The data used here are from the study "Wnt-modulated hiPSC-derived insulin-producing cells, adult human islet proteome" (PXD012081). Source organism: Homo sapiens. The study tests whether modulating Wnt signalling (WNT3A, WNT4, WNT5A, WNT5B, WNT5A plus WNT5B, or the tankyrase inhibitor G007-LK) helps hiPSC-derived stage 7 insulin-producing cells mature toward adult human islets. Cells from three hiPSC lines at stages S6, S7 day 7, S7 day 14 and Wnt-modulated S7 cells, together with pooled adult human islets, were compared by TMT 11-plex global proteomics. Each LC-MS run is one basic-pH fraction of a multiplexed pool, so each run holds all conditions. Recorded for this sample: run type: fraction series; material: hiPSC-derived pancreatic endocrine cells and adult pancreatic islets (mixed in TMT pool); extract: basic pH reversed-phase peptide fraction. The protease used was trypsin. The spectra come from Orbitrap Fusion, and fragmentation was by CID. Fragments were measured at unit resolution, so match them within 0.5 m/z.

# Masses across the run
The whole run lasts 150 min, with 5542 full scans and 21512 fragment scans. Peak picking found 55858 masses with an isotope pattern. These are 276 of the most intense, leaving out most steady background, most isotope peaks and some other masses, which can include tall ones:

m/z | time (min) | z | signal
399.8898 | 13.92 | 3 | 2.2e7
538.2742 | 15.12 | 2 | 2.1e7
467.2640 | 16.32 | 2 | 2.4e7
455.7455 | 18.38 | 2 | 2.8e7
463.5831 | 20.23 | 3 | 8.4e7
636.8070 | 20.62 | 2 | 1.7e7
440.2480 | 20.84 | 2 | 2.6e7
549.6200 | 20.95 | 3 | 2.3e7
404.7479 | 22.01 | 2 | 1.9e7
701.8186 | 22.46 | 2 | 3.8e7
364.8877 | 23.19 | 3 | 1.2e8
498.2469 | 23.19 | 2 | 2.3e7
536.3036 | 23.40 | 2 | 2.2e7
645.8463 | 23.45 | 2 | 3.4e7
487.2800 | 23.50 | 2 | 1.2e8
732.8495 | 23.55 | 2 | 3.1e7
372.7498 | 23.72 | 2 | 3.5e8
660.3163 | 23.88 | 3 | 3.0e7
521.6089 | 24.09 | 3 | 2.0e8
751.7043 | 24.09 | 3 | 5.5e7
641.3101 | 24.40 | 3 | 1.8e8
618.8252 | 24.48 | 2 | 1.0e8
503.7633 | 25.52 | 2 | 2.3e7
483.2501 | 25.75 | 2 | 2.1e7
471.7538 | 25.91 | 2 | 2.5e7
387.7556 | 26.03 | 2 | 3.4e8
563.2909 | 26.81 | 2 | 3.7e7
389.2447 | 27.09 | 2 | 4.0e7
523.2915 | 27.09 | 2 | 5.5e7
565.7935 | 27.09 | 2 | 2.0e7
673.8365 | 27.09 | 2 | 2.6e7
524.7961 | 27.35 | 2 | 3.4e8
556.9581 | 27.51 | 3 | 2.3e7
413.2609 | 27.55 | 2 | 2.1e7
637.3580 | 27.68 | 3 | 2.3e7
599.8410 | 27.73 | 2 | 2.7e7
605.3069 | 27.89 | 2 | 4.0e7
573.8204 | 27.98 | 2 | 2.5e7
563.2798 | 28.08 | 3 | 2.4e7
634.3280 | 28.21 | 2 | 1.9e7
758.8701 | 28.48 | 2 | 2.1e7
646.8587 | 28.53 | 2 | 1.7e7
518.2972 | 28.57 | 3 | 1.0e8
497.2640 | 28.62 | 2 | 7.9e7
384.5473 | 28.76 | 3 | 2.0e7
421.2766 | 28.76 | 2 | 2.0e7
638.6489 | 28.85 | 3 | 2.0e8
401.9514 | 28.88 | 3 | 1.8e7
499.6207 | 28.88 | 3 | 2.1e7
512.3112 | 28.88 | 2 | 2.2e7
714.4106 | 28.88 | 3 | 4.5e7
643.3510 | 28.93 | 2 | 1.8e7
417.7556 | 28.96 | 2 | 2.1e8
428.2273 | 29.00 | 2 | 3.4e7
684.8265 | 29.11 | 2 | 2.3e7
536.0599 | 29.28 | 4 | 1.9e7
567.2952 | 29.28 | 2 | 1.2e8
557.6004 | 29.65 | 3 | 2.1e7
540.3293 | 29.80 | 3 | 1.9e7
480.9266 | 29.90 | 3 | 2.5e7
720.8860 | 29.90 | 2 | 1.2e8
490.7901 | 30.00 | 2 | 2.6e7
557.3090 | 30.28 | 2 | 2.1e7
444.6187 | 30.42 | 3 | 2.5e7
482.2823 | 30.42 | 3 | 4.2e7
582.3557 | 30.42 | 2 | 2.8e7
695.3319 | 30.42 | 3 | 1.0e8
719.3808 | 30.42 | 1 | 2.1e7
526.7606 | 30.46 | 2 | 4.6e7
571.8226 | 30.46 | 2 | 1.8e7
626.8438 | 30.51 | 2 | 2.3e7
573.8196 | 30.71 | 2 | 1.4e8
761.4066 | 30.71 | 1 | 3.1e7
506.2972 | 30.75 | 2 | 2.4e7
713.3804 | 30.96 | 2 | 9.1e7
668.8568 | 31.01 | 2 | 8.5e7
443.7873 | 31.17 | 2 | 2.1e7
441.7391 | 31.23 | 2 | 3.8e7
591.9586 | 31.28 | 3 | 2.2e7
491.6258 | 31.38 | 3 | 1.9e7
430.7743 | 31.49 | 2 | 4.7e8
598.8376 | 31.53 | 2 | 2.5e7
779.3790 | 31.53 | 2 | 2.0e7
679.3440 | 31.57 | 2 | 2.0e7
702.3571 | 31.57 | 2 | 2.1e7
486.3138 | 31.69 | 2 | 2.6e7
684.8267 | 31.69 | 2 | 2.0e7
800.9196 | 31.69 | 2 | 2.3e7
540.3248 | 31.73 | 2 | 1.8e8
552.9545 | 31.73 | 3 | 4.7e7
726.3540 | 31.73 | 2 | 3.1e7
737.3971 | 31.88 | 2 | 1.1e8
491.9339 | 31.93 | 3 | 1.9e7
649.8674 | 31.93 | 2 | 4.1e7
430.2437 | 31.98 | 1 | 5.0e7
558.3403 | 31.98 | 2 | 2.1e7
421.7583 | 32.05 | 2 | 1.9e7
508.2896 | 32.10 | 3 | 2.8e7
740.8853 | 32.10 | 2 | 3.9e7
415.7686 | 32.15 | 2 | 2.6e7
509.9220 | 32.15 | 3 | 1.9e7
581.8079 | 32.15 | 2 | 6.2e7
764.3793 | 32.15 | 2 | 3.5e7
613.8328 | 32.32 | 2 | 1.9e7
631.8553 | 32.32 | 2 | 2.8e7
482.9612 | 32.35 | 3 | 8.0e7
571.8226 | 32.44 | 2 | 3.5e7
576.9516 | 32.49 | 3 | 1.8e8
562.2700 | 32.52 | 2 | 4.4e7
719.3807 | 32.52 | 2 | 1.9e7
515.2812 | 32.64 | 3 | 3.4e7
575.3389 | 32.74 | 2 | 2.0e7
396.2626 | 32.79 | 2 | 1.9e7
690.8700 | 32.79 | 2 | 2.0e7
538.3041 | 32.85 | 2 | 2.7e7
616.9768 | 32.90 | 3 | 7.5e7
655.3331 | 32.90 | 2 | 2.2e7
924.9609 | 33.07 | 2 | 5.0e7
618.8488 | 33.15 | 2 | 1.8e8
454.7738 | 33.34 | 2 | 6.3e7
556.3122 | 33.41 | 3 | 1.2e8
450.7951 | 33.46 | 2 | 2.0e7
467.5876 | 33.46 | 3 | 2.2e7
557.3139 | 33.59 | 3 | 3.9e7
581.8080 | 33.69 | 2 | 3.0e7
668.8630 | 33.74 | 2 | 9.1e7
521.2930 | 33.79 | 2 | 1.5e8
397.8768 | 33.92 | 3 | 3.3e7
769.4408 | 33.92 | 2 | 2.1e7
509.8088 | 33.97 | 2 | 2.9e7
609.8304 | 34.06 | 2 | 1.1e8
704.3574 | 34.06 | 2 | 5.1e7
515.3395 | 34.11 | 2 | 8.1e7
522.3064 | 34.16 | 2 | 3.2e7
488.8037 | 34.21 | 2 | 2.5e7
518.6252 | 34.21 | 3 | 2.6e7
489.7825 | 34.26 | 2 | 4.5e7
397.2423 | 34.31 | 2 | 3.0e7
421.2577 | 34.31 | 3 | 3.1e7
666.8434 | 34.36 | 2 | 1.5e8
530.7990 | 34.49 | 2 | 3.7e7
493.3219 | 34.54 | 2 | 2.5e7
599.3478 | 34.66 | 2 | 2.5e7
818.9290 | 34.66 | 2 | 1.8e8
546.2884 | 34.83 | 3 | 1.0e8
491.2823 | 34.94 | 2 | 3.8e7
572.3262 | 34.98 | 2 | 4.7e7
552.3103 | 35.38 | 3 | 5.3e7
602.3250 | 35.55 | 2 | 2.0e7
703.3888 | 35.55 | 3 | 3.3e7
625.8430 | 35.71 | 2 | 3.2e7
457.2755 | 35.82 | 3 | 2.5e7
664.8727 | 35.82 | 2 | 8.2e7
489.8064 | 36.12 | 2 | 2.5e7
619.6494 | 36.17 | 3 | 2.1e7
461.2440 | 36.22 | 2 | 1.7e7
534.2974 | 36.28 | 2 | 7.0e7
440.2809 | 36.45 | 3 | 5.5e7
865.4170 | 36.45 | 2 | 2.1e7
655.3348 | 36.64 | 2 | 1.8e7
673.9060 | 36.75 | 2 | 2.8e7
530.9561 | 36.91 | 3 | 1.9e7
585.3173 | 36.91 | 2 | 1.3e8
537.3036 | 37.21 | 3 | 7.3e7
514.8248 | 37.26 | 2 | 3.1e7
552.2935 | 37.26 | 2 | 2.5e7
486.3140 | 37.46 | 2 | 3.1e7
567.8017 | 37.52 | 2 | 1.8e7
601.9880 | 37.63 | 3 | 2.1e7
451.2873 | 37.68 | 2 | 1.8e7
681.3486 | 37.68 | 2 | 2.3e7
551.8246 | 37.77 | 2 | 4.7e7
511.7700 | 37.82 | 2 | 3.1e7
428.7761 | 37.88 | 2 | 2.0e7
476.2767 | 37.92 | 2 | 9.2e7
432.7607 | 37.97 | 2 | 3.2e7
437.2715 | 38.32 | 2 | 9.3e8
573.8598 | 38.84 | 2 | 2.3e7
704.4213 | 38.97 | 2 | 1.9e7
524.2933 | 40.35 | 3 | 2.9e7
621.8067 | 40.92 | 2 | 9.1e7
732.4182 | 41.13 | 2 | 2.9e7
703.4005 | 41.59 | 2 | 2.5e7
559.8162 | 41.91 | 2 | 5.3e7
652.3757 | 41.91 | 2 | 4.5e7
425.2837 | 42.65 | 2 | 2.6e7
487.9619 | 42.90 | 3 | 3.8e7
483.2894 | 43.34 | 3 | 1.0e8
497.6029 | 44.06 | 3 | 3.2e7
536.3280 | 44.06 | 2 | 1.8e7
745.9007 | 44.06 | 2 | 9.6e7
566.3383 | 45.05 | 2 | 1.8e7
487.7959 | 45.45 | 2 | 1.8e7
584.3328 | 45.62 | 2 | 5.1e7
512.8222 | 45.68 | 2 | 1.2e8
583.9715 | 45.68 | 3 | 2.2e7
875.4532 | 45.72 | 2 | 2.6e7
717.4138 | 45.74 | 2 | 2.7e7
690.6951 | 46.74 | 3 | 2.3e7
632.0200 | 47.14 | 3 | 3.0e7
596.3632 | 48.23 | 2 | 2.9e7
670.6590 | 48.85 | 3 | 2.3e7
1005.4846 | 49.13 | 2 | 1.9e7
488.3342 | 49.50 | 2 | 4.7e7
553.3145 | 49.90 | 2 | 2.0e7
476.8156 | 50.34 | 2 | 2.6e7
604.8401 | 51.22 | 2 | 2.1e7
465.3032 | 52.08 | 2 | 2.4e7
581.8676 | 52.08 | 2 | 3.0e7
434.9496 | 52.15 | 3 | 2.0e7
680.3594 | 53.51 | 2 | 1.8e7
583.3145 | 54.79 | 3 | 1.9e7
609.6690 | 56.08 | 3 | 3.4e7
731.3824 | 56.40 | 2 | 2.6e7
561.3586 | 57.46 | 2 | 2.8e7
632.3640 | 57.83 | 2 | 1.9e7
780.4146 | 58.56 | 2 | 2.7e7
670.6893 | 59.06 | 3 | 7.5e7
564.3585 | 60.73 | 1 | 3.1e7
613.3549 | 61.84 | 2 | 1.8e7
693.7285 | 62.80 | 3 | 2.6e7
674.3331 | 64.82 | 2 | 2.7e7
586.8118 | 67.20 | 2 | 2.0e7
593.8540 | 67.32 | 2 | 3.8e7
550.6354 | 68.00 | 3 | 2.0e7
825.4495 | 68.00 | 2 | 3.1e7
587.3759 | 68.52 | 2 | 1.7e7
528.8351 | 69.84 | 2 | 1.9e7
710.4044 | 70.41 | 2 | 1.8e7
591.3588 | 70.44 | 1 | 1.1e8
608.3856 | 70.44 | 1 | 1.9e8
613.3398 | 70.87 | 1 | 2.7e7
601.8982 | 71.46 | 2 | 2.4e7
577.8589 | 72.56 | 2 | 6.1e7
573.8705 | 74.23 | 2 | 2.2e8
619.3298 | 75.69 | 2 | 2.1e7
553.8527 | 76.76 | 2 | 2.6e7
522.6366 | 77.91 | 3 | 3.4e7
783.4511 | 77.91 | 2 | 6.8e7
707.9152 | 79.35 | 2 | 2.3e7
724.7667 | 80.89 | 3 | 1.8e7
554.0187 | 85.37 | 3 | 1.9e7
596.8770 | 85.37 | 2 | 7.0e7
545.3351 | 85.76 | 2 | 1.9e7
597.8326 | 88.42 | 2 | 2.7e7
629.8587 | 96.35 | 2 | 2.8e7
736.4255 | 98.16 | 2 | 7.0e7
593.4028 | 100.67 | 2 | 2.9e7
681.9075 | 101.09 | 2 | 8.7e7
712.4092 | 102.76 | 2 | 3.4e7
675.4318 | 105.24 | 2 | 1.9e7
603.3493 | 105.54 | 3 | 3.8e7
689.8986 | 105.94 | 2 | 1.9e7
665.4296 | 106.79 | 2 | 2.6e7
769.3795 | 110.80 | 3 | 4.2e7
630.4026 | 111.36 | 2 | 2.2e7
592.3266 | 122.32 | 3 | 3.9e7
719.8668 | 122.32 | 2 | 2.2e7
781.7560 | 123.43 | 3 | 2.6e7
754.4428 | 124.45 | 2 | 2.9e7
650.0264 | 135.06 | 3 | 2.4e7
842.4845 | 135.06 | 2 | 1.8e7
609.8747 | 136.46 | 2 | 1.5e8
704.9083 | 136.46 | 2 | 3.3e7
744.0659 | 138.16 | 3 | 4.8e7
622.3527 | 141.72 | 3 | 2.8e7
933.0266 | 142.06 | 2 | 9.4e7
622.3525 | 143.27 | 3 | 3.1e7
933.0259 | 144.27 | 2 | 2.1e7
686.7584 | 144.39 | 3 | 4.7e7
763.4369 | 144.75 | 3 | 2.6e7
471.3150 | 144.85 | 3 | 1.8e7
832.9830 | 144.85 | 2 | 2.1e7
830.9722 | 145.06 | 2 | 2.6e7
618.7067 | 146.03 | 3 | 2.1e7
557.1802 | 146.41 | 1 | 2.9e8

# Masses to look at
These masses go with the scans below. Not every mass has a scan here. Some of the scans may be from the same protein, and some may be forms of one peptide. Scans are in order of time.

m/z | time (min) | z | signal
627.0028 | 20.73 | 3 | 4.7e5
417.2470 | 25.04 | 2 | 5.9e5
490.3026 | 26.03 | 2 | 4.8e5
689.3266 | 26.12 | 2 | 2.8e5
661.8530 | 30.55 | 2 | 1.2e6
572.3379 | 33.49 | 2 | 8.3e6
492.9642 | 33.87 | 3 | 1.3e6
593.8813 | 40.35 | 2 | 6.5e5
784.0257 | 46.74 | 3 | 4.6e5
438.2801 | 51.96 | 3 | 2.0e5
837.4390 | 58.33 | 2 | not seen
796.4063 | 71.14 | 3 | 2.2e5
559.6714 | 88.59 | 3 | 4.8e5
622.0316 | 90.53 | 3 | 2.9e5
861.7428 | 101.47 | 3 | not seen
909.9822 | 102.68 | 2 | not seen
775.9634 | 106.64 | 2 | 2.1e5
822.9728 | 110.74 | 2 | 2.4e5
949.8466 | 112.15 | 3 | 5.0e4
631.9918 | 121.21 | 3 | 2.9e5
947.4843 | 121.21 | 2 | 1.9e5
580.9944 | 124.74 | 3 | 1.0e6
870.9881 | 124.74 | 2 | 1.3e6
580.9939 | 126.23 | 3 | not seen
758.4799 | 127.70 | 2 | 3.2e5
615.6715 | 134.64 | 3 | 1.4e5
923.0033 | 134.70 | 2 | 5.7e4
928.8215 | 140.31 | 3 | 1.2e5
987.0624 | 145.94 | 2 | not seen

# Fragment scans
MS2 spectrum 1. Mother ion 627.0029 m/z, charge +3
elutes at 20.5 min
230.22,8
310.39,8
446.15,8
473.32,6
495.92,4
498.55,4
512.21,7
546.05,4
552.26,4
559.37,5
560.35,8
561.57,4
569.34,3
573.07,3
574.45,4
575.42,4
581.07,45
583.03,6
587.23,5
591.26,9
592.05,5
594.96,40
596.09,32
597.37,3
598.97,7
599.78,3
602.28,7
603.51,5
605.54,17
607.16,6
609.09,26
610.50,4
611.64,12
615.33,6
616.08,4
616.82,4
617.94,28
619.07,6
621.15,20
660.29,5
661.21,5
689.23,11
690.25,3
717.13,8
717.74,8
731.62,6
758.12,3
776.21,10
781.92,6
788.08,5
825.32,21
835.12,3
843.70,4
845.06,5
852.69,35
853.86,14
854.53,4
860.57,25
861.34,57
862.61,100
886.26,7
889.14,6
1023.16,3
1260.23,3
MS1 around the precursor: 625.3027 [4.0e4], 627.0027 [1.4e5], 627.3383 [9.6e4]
Peak assignments:
446.15,b2
495.92,y6^2
552.26,y7^2
560.35,b3
602.28,y3-NH3
621.15,precursor-H2O^3
660.29,y9^2
689.23,b4
690.25,b4+i
717.13,y10^2
776.21,b5
781.92,y11^2
852.69,b11^2
ID: (tmt)-SENESLNQESK(tmt)R
Certainty: 99%
Source protein: Actin-histidine N-methyltransferase (SETD3, Q86TU7)

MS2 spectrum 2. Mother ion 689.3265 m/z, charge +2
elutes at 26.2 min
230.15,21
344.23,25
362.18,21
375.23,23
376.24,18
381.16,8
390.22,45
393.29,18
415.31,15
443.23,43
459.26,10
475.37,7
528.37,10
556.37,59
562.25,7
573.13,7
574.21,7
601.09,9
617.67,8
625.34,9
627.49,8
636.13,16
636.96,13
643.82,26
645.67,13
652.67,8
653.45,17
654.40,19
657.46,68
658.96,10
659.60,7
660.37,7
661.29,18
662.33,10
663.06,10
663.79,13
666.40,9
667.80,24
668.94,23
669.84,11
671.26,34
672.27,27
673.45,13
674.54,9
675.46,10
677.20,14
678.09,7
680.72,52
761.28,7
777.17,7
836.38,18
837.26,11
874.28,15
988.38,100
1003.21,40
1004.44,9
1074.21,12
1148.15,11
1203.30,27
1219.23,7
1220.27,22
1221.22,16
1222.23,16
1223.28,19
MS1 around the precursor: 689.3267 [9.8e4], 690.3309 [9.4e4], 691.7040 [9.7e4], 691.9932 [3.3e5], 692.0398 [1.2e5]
Peak assignments:
362.18,a1
375.23,y3
390.22,b1
459.26,a2
573.13,a3
601.09,b3
680.72,precursor-H2O^2
761.28,b4
777.17,y6
874.28,b5
988.38,y8
1003.21,b6
1203.30,b8
ID: (tmt)-C(cam)PNC(cam)LEAER
Certainty: 99%
Source protein: Transcription factor Sp6 (SP6, Q3SY56)

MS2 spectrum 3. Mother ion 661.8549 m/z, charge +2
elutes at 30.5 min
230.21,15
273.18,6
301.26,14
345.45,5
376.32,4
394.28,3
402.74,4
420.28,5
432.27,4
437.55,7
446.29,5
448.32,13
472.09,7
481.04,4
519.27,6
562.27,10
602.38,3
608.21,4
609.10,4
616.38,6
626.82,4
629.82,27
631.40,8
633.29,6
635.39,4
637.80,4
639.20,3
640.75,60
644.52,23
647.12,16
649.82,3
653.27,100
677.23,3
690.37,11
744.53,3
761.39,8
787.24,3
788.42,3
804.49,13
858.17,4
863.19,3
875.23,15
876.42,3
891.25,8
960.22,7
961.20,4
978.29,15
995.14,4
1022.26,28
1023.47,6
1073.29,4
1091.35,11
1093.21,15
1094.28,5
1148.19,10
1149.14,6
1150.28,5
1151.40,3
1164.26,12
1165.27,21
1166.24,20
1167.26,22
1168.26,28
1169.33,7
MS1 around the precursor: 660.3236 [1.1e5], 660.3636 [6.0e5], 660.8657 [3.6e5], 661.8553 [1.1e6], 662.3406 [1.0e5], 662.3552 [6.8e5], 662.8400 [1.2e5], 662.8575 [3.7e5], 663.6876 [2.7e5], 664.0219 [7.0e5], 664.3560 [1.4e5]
Peak assignments:
273.18,a1
301.26,b1
420.28,a2
432.27,y4
448.32,b2
519.27,y5
562.27,b3
633.29,y6
690.37,b4
761.39,y7
787.24,b5-NH3
804.49,b5
875.23,y8
876.42,y8+i
891.25,b6
960.22,b7-H2O
978.29,b7
1022.26,y9
1091.35,b8
ID: (tmt)-AFNQNSSLGR
Certainty: 99%
Source protein: Zinc finger protein 8 (ZNF8, P17098)

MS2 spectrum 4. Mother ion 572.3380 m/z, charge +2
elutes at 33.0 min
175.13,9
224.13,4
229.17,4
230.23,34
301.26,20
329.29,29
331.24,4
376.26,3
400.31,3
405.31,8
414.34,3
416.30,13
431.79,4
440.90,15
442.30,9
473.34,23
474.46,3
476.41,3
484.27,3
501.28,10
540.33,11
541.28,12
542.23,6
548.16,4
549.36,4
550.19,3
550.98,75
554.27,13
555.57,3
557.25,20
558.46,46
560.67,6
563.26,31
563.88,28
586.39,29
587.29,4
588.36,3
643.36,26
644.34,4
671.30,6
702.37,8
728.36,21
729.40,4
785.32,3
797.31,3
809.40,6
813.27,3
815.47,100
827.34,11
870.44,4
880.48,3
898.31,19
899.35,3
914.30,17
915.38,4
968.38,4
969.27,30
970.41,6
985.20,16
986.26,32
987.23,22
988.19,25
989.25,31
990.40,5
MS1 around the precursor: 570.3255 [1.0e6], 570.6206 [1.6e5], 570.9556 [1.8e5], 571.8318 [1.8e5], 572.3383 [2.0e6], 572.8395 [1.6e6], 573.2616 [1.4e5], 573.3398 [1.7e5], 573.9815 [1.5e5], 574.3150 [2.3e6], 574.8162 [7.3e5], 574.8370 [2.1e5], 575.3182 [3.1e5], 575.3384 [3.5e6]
Peak assignments:
175.13,y1
229.17,y2-NH3
301.26,a1
329.29,b1
416.30,b2
473.34,b3
474.46,b3+i
484.27,y5-NH3
501.28,y5
540.33,y6-H2O
541.28,y6-NH3
558.46,y6
563.26,precursor-H2O^2
586.39,b4
587.29,b4+i
643.36,b5
644.34,b5+i
728.36,y8
729.40,y8+i
809.40,b7-H2O
815.47,y9
880.48,b8-H2O
ID: (tmt)-VSGIGPSAAR
Certainty: 99%
Source protein: DNA polymerase beta (POLB, P06746)

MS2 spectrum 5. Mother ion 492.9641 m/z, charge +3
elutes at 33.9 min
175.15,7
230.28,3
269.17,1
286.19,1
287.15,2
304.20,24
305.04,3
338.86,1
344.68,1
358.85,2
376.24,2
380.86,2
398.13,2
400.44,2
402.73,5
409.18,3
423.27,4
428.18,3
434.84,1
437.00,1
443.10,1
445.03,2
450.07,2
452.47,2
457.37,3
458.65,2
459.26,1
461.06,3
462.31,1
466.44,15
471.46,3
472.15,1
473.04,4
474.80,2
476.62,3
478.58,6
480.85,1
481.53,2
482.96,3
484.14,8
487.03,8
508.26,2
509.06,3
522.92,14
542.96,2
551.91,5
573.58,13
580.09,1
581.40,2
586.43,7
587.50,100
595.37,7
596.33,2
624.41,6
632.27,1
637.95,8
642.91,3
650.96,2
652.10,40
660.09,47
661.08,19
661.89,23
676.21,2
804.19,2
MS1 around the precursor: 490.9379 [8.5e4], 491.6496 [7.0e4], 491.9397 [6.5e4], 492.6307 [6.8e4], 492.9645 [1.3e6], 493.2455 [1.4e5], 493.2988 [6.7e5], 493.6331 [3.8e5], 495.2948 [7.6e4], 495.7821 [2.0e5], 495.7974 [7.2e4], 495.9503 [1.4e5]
Peak assignments:
175.15,y1
551.91,b6^2
587.50,b1
595.37,b7^2
652.10,b8^2
ID: (tmt)-K(tmt)EEAVSSLR
Certainty: 99%
Source protein: Centrosomal protein of 131 kDa (CEP131, Q9UPN4)

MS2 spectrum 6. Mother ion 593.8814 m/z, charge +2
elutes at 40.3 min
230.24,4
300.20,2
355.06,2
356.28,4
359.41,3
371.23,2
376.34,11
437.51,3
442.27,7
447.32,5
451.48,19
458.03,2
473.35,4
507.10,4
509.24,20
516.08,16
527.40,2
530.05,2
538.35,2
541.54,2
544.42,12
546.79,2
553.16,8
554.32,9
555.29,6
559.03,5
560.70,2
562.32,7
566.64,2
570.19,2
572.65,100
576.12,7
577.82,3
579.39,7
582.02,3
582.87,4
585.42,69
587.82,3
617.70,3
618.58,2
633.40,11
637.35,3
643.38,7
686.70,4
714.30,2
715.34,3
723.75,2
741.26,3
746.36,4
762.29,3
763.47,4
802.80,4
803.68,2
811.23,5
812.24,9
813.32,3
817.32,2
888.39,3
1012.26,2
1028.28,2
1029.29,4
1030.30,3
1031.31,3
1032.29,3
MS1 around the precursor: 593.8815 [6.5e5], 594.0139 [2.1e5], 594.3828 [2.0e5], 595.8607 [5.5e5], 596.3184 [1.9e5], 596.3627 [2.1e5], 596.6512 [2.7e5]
Peak assignments:
376.34,y1
544.42,b4
554.32,y3-H2O
572.65,y3
ID: (tmt)-AATAAVPK(tmt)
Certainty: 45%
Other possibilities: (tmt)-AATAAPVK(tmt) - 5%
Two adjacent residues could be the other way round.
Source protein: Kinesin-like protein KIF26A (KIF26A, Q9ULI4), if the peptide is right

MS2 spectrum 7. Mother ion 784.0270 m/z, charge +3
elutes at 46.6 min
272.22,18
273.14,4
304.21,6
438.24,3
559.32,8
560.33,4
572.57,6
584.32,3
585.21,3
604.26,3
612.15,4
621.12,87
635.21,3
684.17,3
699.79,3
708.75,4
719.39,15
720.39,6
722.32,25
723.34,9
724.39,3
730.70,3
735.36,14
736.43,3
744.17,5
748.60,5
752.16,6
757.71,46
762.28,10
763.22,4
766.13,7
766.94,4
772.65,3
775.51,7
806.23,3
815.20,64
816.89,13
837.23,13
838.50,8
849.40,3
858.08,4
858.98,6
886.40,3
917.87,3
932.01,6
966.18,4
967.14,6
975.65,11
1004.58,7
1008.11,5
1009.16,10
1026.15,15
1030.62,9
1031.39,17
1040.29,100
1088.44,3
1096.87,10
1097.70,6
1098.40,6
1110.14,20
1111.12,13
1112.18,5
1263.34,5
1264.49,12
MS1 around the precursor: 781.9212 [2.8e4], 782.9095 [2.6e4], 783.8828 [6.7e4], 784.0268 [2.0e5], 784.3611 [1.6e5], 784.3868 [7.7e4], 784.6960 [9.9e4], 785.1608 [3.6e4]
Peak assignments:
272.22,y2
438.24,b6^2
621.12,b9^2
635.21,y5
699.79,b11^2
719.39,b5
720.39,b5+i
722.32,y6
723.34,y6+i
757.71,b12^2
815.20,b13^2
837.23,y7
932.01,b15^2
975.65,b16^2
1004.58,y18^2
1031.39,b17-NH3^2 or b17-H2O^2
1040.29,b17^2
1088.44,b18^2
ID: (tmt)-LSSSDRYSDASDDSFSEPR
Certainty: 99%
Source protein: CTP synthase 2 (CTPS2, Q9NRF8)

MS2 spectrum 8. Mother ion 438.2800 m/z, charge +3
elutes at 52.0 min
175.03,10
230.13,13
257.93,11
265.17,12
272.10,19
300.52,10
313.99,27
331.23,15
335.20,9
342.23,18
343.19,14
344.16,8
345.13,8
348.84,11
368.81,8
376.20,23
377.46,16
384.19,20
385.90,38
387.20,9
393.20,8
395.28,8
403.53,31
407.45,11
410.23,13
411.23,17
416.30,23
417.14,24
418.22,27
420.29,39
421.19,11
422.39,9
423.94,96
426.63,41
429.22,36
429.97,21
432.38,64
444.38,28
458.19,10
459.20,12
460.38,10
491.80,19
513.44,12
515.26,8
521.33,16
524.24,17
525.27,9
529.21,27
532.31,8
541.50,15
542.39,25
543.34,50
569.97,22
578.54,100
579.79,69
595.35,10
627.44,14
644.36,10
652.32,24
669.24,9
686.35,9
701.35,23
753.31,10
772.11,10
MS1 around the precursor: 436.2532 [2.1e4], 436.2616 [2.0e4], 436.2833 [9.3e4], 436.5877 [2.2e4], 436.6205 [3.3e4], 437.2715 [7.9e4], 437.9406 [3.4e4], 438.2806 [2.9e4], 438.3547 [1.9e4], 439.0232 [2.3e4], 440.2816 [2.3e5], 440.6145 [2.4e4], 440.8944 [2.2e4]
Peak assignments:
175.03,y1
272.10,y2
331.23,b1
335.20,y6^2
385.90,y7^2
410.23,y3-H2O
416.30,a2
432.38,precursor-H2O^3
444.38,b2
491.80,y9^2
515.26,a3
521.33,b8^2
541.50,y4
543.34,b3
569.97,b9^2
644.36,b4
669.24,y6
701.35,b5
ID: (tmt)-TLVTGALRPR
Certainty: 99%
Source protein: RNA polymerase II-associated protein 1 (RPAP1, Q9BWH6)

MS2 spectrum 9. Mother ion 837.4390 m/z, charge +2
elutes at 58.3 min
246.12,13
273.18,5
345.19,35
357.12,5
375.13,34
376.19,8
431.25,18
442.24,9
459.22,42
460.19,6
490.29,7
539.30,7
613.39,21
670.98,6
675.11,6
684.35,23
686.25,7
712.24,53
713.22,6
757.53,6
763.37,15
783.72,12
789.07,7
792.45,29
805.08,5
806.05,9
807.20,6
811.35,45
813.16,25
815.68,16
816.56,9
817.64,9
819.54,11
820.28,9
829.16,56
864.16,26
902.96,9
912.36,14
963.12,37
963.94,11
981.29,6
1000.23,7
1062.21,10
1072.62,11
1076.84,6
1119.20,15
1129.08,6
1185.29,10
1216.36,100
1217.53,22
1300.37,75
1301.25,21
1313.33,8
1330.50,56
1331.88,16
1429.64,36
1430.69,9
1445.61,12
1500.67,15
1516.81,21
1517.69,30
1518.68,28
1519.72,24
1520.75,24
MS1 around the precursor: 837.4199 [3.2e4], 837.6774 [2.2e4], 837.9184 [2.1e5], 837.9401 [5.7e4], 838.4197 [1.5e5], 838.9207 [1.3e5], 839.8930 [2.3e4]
Peak assignments:
539.30,y2
675.11,b4
686.25,y3
757.53,y4
ID: (tmt)-C(cam)GVENQAFYK(tmt)
Certainty: 90%
Source protein: FERM domain-containing protein 3 (FRMD3, A2A2Y4)

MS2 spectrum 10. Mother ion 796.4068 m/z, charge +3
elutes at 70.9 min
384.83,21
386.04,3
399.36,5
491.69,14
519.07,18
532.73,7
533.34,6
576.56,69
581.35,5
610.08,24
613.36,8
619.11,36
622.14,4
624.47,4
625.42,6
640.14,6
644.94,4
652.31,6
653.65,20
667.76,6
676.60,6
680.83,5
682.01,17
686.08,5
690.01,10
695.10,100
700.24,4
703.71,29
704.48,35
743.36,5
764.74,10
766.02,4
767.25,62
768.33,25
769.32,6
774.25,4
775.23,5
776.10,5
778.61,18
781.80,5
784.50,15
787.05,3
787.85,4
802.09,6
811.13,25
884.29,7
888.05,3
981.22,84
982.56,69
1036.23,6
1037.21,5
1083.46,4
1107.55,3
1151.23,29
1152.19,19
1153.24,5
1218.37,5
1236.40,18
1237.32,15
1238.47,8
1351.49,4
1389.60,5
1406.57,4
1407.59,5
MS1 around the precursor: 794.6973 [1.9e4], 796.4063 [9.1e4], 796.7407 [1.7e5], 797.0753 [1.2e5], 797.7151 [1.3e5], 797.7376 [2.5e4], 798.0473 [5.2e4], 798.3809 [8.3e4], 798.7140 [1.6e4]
Peak assignments:
519.07,b8^2
576.56,b9^2
610.08,y12-NH3^2 or y12-H2O^2
613.36,y5
619.11,y12^2
652.31,b4
653.65,b11^2
700.24,y6
703.71,b12^2
767.25,b5
768.33,b5+i
811.13,y16^2
884.29,y8
981.22,y9
1036.23,b8
1037.21,b8+i
1151.23,b9
1152.19,b9+i
1236.40,y12
1237.32,y12+i
1351.49,y13
1406.57,b12
ID: (tmt)-TLHADPGDDPGTPSPSPEVIR
Certainty: 99%
Source protein: GEM-interacting protein (GMIP, Q9P107)

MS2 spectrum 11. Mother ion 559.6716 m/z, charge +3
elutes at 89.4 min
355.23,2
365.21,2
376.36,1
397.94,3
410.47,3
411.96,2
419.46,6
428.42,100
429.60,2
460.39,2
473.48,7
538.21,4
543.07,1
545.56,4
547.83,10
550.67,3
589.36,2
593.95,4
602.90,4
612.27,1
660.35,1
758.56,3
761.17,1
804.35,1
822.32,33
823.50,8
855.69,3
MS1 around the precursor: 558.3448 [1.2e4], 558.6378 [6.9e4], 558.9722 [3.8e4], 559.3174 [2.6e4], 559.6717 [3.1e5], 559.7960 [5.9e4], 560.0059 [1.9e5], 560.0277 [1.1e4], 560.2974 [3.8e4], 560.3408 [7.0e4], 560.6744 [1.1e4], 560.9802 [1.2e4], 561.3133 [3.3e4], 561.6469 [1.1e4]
Peak assignments:
411.96,b6^2
419.46,y6-H2O^2
428.42,y6^2
473.48,y2
593.95,b10-H2O^2
602.90,b10^2
758.56,y5
822.32,b6
823.50,b6+i
855.69,y6
ID: (tmt)-VPEGPIPPSTPK(tmt)
Certainty: 90%
Source protein: Beta-galactosidase (GLB1, P16278)

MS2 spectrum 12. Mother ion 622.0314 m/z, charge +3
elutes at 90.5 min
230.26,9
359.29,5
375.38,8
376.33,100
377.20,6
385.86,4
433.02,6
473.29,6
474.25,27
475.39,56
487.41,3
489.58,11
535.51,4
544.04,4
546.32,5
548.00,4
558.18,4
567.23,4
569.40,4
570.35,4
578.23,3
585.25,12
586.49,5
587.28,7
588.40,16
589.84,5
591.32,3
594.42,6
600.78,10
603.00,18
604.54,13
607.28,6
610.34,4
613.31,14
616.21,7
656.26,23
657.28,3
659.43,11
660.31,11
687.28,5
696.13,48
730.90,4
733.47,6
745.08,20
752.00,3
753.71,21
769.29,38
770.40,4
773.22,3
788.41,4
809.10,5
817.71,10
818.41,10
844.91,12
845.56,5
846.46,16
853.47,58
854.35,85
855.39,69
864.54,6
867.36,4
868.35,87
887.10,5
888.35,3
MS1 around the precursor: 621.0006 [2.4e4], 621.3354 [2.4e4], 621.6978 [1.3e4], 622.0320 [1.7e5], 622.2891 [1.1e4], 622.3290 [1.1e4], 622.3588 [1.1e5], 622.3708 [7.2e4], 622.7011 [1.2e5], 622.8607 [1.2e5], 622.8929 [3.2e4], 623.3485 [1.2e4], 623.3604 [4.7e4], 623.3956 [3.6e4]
Peak assignments:
376.33,y1
377.20,y1+i
474.25,b2
489.58,y4^2
546.32,y5^2
603.00,y6^2
696.13,y8^2
733.47,y2
745.08,b9^2
753.71,y9^2
846.46,y3-H2O
864.54,y3
ID: (tmt)-EDGELNLMK(tmt)K(tmt)
Certainty: 99%
Source protein: FACT complex subunit SPT16 (SUPT16H, Q9Y5B9)

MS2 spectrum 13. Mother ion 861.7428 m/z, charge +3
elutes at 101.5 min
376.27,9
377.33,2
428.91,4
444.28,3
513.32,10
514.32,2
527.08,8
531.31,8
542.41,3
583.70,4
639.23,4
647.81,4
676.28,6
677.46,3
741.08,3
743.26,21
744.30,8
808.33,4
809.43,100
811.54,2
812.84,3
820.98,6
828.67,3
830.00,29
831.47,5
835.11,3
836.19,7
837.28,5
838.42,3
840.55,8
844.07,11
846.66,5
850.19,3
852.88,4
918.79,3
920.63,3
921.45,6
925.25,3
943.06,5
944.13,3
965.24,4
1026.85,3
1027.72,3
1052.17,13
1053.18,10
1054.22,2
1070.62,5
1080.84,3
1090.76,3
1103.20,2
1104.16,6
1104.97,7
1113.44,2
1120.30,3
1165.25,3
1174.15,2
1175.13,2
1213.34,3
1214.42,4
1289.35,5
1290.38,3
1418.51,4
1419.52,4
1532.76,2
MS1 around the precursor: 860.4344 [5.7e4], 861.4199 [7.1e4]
Peak assignments:
376.27,y1
377.33,y1+i
444.28,b2
513.32,y2
514.32,y2+i
527.08,y6^2
531.31,b3
676.28,y3
677.46,y3+i
743.26,b5
744.30,b5+i
809.43,b13^2
820.98,y11^2
836.19,y4
837.28,y4+i
965.24,y5
1052.17,y6
1053.18,y6+i
1070.62,y16^2
1289.35,b10
1290.38,b10+i
1418.51,b11
1419.52,b11+i
ID: (tmt)-DVSPDLSC(cam)ADEISEC(cam)YHK(tmt)
Certainty: 99%
Source protein: Chloride channel CLIC-like protein 1 (CLCC1, Q96S66)

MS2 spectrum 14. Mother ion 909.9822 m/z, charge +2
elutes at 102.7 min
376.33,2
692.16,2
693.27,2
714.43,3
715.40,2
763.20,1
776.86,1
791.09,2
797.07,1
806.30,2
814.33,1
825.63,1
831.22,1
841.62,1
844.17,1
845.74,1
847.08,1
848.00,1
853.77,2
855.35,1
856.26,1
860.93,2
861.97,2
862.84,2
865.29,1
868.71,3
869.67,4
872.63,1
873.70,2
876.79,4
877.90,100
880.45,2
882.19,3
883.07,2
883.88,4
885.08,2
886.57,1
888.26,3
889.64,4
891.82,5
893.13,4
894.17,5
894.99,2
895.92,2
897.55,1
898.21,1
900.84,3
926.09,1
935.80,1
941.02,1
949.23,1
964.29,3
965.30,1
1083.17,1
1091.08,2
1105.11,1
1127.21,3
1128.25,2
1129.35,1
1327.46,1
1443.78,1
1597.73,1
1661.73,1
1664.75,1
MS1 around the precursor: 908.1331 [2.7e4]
Peak assignments:
693.27,y4
893.13,y6
900.84,precursor-H2O^2
964.29,y7
965.30,y7+i
1127.21,y8
1128.25,y8+i
ID: (tmt)-DM(ox)SLYASLTSEK(tmt)
Certainty: 90%
Source protein: Microtubule-associated protein 1B (MAP1B, P46821)

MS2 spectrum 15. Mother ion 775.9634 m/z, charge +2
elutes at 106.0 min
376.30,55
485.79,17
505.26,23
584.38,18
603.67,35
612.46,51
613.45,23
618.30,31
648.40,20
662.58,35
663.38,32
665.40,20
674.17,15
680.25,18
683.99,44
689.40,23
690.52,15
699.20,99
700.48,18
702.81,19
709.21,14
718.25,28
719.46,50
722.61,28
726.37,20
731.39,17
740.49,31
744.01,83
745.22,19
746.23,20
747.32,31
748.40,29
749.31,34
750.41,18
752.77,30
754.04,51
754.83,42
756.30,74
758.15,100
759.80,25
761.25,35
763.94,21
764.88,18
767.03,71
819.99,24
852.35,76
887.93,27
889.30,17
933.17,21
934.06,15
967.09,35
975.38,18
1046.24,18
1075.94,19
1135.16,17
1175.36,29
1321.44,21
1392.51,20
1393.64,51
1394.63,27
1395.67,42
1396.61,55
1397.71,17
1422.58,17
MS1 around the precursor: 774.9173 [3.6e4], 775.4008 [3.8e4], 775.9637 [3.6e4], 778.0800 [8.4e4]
Peak assignments:
376.30,y1
505.26,y2
584.38,b3
618.30,y3
689.40,y4
699.20,b4
719.46,y8^2
767.03,precursor-H2O^2
852.35,y5
1175.36,b8
ID: (ac)-ALK(tmt)DYALEK(tmt)
Certainty: 99%
Source protein: DNA replication licensing factor MCM7 (MCM7, P33993)

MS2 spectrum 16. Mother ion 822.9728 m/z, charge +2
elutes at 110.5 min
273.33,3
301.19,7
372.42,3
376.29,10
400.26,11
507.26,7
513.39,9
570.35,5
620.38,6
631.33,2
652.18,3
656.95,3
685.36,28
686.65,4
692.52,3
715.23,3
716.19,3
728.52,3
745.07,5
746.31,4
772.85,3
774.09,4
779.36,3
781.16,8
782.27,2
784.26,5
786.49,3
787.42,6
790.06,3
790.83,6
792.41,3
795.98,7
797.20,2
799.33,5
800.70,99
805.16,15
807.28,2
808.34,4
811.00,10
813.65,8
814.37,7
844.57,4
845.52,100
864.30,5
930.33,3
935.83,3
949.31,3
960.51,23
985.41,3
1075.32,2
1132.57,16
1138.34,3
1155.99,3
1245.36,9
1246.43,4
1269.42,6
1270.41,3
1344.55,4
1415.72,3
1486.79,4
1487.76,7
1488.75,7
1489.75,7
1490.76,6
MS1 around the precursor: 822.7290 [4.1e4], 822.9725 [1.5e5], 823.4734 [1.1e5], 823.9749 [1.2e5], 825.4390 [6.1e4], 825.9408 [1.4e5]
Peak assignments:
273.33,a1
301.19,b1
376.29,y1
400.26,b2
507.26,y2
513.39,b3
570.35,b4
620.38,y3
685.36,b5
845.52,y5
960.51,y6
1132.57,y8
ID: (tmt)-AVLGDDPQLMK(tmt)
Certainty: 99%
Source protein: TAF6-like RNA polymerase II p300/CBP-associated factor-associated factor 65 kDa subunit 6L (TAF6L, Q9Y6J9)

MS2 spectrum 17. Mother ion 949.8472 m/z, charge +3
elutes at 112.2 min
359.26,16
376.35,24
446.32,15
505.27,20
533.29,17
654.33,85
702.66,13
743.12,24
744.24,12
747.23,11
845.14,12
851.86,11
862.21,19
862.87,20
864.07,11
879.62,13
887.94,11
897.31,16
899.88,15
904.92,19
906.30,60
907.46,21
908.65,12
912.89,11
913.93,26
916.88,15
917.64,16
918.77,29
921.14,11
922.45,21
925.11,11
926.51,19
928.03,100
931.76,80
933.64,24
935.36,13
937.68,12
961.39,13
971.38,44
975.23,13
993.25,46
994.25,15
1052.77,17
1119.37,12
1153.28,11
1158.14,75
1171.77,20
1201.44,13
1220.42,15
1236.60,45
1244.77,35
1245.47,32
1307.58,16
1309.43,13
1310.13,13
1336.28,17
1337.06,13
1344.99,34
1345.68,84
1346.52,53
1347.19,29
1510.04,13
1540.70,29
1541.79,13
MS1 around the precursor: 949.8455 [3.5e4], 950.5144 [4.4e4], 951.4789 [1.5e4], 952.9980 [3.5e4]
Peak assignments:
359.26,b1
376.35,y1
446.32,b2
505.27,y2
533.29,b3
654.33,y8^2
702.66,y15^3
879.62,y12^2
906.30,b6
907.46,b6+i
928.03,y13^2
961.39,y4
971.38,y14^2
993.25,b17^2 or b7
1158.14,y17^2
1236.60,b19^2
1244.77,y19^2
1307.58,y8
1540.70,b12
1541.79,b12+i
ID: (tmt)-ESSPLYSPTFSDSTSAVK(tmt)EK(tmt)
Certainty: 99%
Source protein: Microtubule-associated protein 1B (MAP1B, P46821)

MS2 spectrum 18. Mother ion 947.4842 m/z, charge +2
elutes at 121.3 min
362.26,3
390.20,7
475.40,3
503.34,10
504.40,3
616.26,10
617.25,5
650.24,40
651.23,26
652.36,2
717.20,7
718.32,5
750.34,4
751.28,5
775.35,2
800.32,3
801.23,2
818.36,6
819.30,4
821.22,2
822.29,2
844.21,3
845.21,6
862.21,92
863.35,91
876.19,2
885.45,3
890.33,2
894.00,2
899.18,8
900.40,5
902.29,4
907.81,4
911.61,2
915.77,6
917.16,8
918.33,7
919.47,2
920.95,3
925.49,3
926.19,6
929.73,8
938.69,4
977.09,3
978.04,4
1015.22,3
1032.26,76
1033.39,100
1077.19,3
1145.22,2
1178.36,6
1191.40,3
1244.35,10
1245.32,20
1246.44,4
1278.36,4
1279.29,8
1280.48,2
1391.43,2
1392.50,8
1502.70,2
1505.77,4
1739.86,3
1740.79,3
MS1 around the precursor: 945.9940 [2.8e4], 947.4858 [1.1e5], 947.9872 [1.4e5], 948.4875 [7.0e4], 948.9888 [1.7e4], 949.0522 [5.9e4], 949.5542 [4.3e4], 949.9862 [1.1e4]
Peak assignments:
362.26,a1
390.20,b1
503.34,b2
504.40,b2+i
616.26,b3
617.25,b3+i
650.24,y6
717.20,b4
800.32,b5-H2O
801.23,b5-H2O+i
818.36,b5
819.30,b5+i
844.21,y8-H2O
845.21,y8-NH3
862.21,y8
899.18,b6-H2O
917.16,b6
1032.26,b7
1244.35,b9
1278.36,y12
1391.43,y13
ID: (tmt)-C(cam)ILTTVDPDTGVMSR
Certainty: 99%
Source protein: Mitochondrial amidoxime-reducing component 1 (MTARC1, Q5VT66)

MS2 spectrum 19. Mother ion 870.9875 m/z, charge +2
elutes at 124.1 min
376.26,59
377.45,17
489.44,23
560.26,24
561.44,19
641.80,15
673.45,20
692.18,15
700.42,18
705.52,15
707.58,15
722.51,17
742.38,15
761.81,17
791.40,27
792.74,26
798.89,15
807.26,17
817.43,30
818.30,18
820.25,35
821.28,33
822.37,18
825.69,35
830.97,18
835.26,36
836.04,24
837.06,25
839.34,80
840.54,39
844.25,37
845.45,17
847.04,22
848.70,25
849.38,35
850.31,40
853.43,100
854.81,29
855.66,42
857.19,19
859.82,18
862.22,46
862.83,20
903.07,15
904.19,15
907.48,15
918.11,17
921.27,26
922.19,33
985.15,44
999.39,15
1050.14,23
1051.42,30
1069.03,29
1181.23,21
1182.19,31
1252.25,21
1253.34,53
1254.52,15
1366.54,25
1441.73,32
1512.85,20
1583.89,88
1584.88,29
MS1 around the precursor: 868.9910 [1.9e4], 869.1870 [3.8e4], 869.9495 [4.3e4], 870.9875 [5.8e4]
Peak assignments:
376.26,y1
377.45,y1+i
489.44,y2
560.26,y3
673.45,y4
820.25,b5 or y5
862.22,precursor-H2O^2
921.27,b6
ID: (tmt)-ATC(cam)EETFLAIK(tmt)
Certainty: 90%
Source protein: Carboxypeptidase B (CPB1, P15086)

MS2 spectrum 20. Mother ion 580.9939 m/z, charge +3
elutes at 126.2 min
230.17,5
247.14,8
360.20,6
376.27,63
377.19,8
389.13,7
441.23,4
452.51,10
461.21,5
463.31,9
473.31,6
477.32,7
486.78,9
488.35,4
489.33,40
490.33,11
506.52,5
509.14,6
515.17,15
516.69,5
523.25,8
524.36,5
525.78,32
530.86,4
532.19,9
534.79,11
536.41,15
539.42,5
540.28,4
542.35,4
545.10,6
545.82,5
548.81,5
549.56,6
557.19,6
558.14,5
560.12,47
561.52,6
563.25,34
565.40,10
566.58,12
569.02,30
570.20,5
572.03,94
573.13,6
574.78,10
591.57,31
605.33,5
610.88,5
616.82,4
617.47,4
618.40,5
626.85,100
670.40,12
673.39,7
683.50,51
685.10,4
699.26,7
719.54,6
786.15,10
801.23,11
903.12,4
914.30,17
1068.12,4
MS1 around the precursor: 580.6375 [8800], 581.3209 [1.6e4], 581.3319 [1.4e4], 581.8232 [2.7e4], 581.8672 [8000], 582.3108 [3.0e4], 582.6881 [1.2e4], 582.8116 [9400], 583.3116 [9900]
The same neutral mass as scan 19, in a different charge state, but 2 min later. The peaks in common include that scan's y1, y2 and y3.
Peak assignments:
376.27,y1
377.19,y1+i
452.51,y6-H2O^2 or b6-H2O^2
489.33,y2
490.33,y2+i
525.78,y7^2
534.79,b7^2
542.35,y3-H2O
560.12,y3
591.57,b8^2
626.85,b9^2
670.40,y9^2
683.50,b10^2
ID: (tmt)-ATC(cam)EETFLAIK(tmt)
Certainty: 99%
Source protein: Carboxypeptidase B (CPB1, P15086)

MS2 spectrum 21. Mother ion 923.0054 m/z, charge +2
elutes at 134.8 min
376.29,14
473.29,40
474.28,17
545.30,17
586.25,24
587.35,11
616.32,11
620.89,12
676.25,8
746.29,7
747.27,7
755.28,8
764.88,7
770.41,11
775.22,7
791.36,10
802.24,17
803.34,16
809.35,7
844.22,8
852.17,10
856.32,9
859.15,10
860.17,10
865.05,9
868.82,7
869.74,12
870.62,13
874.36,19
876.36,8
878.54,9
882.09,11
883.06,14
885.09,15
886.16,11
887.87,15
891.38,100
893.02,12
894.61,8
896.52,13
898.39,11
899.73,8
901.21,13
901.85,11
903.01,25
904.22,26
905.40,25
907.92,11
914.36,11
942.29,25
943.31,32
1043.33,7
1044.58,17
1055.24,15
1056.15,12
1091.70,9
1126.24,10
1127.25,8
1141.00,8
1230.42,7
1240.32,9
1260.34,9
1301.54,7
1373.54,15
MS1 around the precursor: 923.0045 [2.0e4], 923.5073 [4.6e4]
Peak assignments:
376.29,y1
473.29,y2
474.28,y2+i
545.30,b3
586.25,y3
587.35,y3+i
616.32,b4
746.29,y4
802.24,b5
942.29,y6
1043.33,y7
ID: (tmt)-EGEAWTPVC(cam)LPK(tmt)
Certainty: 99%
Source protein: Vacuolar fusion protein MON1 homolog A (MON1A, Q86VX9)

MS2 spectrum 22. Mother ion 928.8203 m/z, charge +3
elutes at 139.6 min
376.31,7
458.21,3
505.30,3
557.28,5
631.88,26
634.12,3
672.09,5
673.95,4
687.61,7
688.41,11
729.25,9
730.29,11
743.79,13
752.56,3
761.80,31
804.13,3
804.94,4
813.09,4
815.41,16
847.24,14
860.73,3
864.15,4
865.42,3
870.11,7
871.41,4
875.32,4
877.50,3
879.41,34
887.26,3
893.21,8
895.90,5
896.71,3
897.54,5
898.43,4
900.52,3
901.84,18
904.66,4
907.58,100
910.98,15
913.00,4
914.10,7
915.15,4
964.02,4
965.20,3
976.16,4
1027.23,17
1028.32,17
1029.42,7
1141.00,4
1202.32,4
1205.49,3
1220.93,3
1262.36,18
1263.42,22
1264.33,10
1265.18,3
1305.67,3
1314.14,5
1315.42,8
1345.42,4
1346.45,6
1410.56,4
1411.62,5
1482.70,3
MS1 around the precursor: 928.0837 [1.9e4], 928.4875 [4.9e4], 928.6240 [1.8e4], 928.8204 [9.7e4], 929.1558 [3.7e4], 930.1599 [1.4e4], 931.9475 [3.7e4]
Peak assignments:
557.28,b3
634.12,y3
687.61,b10^2
729.25,y4-H2O
730.29,y4-NH3
804.13,y5
879.41,y13^2
901.84,b14-H2O^2
910.98,b14^2
1027.23,b7
1263.42,y9
1264.33,y9+i
1410.56,y10
ID: (tmt)-DLVTQQLPHLM(ox)PSN(deam)C(cam)GLEEK(tmt)
Certainty: 60%
Other possibilities: (tmt)-DLVTQQLPHLM(ox)PSNC(cam)GLEEK(tmt) at M+1 - 20%; (tmt)-DLVTQQ(deam)LPHLM(ox)PSNC(cam)GLEEK(tmt) - 5%
Source protein: Protein S100-A14 (S100A14, Q9HCY8)

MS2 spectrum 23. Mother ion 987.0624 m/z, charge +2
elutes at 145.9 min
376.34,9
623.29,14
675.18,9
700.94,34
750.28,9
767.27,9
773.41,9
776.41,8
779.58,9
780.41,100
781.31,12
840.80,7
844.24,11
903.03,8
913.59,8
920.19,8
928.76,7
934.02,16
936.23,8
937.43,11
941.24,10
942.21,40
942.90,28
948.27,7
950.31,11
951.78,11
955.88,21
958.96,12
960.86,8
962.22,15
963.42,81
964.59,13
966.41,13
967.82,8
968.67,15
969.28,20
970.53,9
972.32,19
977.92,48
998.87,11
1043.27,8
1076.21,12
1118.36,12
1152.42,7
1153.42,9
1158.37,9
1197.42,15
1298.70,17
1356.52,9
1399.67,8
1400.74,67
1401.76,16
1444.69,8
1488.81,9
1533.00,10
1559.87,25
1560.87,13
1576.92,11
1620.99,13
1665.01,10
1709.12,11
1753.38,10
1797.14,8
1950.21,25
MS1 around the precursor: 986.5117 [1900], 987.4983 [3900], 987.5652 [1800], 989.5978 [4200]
Peak assignments: no assignments
ID: no confident match

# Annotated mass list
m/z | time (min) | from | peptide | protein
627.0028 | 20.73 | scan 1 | (tmt)-SENESLNQESK(tmt)R | SETD3
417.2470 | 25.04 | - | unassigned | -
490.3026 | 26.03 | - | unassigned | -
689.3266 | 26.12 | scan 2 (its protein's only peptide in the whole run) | (tmt)-C(cam)PNC(cam)LEAER | SP6 (rests on one peptide)
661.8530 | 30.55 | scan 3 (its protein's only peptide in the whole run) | (tmt)-AFNQNSSLGR | ZNF8 (rests on one peptide)
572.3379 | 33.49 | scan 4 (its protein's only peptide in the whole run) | (tmt)-VSGIGPSAAR | POLB (rests on one peptide)
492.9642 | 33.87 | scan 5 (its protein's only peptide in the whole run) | (tmt)-K(tmt)EEAVSSLR | CEP131 (rests on one peptide)
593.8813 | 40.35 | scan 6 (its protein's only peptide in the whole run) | (tmt)-AATAAVPK(tmt) (only a guess) | KIF26A, if the peptide is right (rests on one peptide)
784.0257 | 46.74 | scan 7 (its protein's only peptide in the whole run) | (tmt)-LSSSDRYSDASDDSFSEPR | CTPS2 (rests on one peptide)
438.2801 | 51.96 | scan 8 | (tmt)-TLVTGALRPR | RPAP1
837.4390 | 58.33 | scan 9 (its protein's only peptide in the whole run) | (tmt)-C(cam)GVENQAFYK(tmt) | FRMD3 (rests on one peptide)
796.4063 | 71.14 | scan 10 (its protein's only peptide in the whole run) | (tmt)-TLHADPGDDPGTPSPSPEVIR | GMIP (rests on one peptide)
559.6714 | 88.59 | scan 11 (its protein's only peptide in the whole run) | (tmt)-VPEGPIPPSTPK(tmt) | GLB1 (rests on one peptide)
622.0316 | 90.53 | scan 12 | (tmt)-EDGELNLMK(tmt)K(tmt) | SUPT16H
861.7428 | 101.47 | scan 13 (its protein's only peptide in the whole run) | (tmt)-DVSPDLSC(cam)ADEISEC(cam)YHK(tmt) | CLCC1 (rests on one peptide)
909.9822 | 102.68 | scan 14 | (tmt)-DM(ox)SLYASLTSEK(tmt) | MAP1B
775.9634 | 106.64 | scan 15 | (ac)-ALK(tmt)DYALEK(tmt) | MCM7
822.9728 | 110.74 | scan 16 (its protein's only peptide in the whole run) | (tmt)-AVLGDDPQLMK(tmt) | TAF6L (rests on one peptide)
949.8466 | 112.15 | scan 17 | (tmt)-ESSPLYSPTFSDSTSAVK(tmt)EK(tmt) | MAP1B
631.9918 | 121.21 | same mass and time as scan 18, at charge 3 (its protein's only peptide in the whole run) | (tmt)-C(cam)ILTTVDPDTGVMSR | MTARC1 (rests on one peptide)
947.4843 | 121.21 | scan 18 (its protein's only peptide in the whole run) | (tmt)-C(cam)ILTTVDPDTGVMSR | MTARC1 (rests on one peptide)
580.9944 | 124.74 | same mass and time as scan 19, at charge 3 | (tmt)-ATC(cam)EETFLAIK(tmt) | CPB1
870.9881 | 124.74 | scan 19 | (tmt)-ATC(cam)EETFLAIK(tmt) | CPB1
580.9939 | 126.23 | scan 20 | (tmt)-ATC(cam)EETFLAIK(tmt) | CPB1
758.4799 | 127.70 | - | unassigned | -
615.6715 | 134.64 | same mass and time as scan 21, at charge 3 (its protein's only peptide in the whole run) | (tmt)-EGEAWTPVC(cam)LPK(tmt) | MON1A (rests on one peptide)
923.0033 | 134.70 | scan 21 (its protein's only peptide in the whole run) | (tmt)-EGEAWTPVC(cam)LPK(tmt) | MON1A (rests on one peptide)
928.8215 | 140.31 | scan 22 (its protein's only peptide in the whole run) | (tmt)-DLVTQQLPHLM(ox)PSN(deam)C(cam)GLEEK(tmt) (modification uncertain) | S100A14 (rests on one peptide)
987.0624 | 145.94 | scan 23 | unassigned | -

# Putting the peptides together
- Scans 14 and 17: 2 peptides of Microtubule-associated protein 1B (MAP1B, P46821). These scans cover residues 1758-1769 and 1791-1810 of its 2468 residues.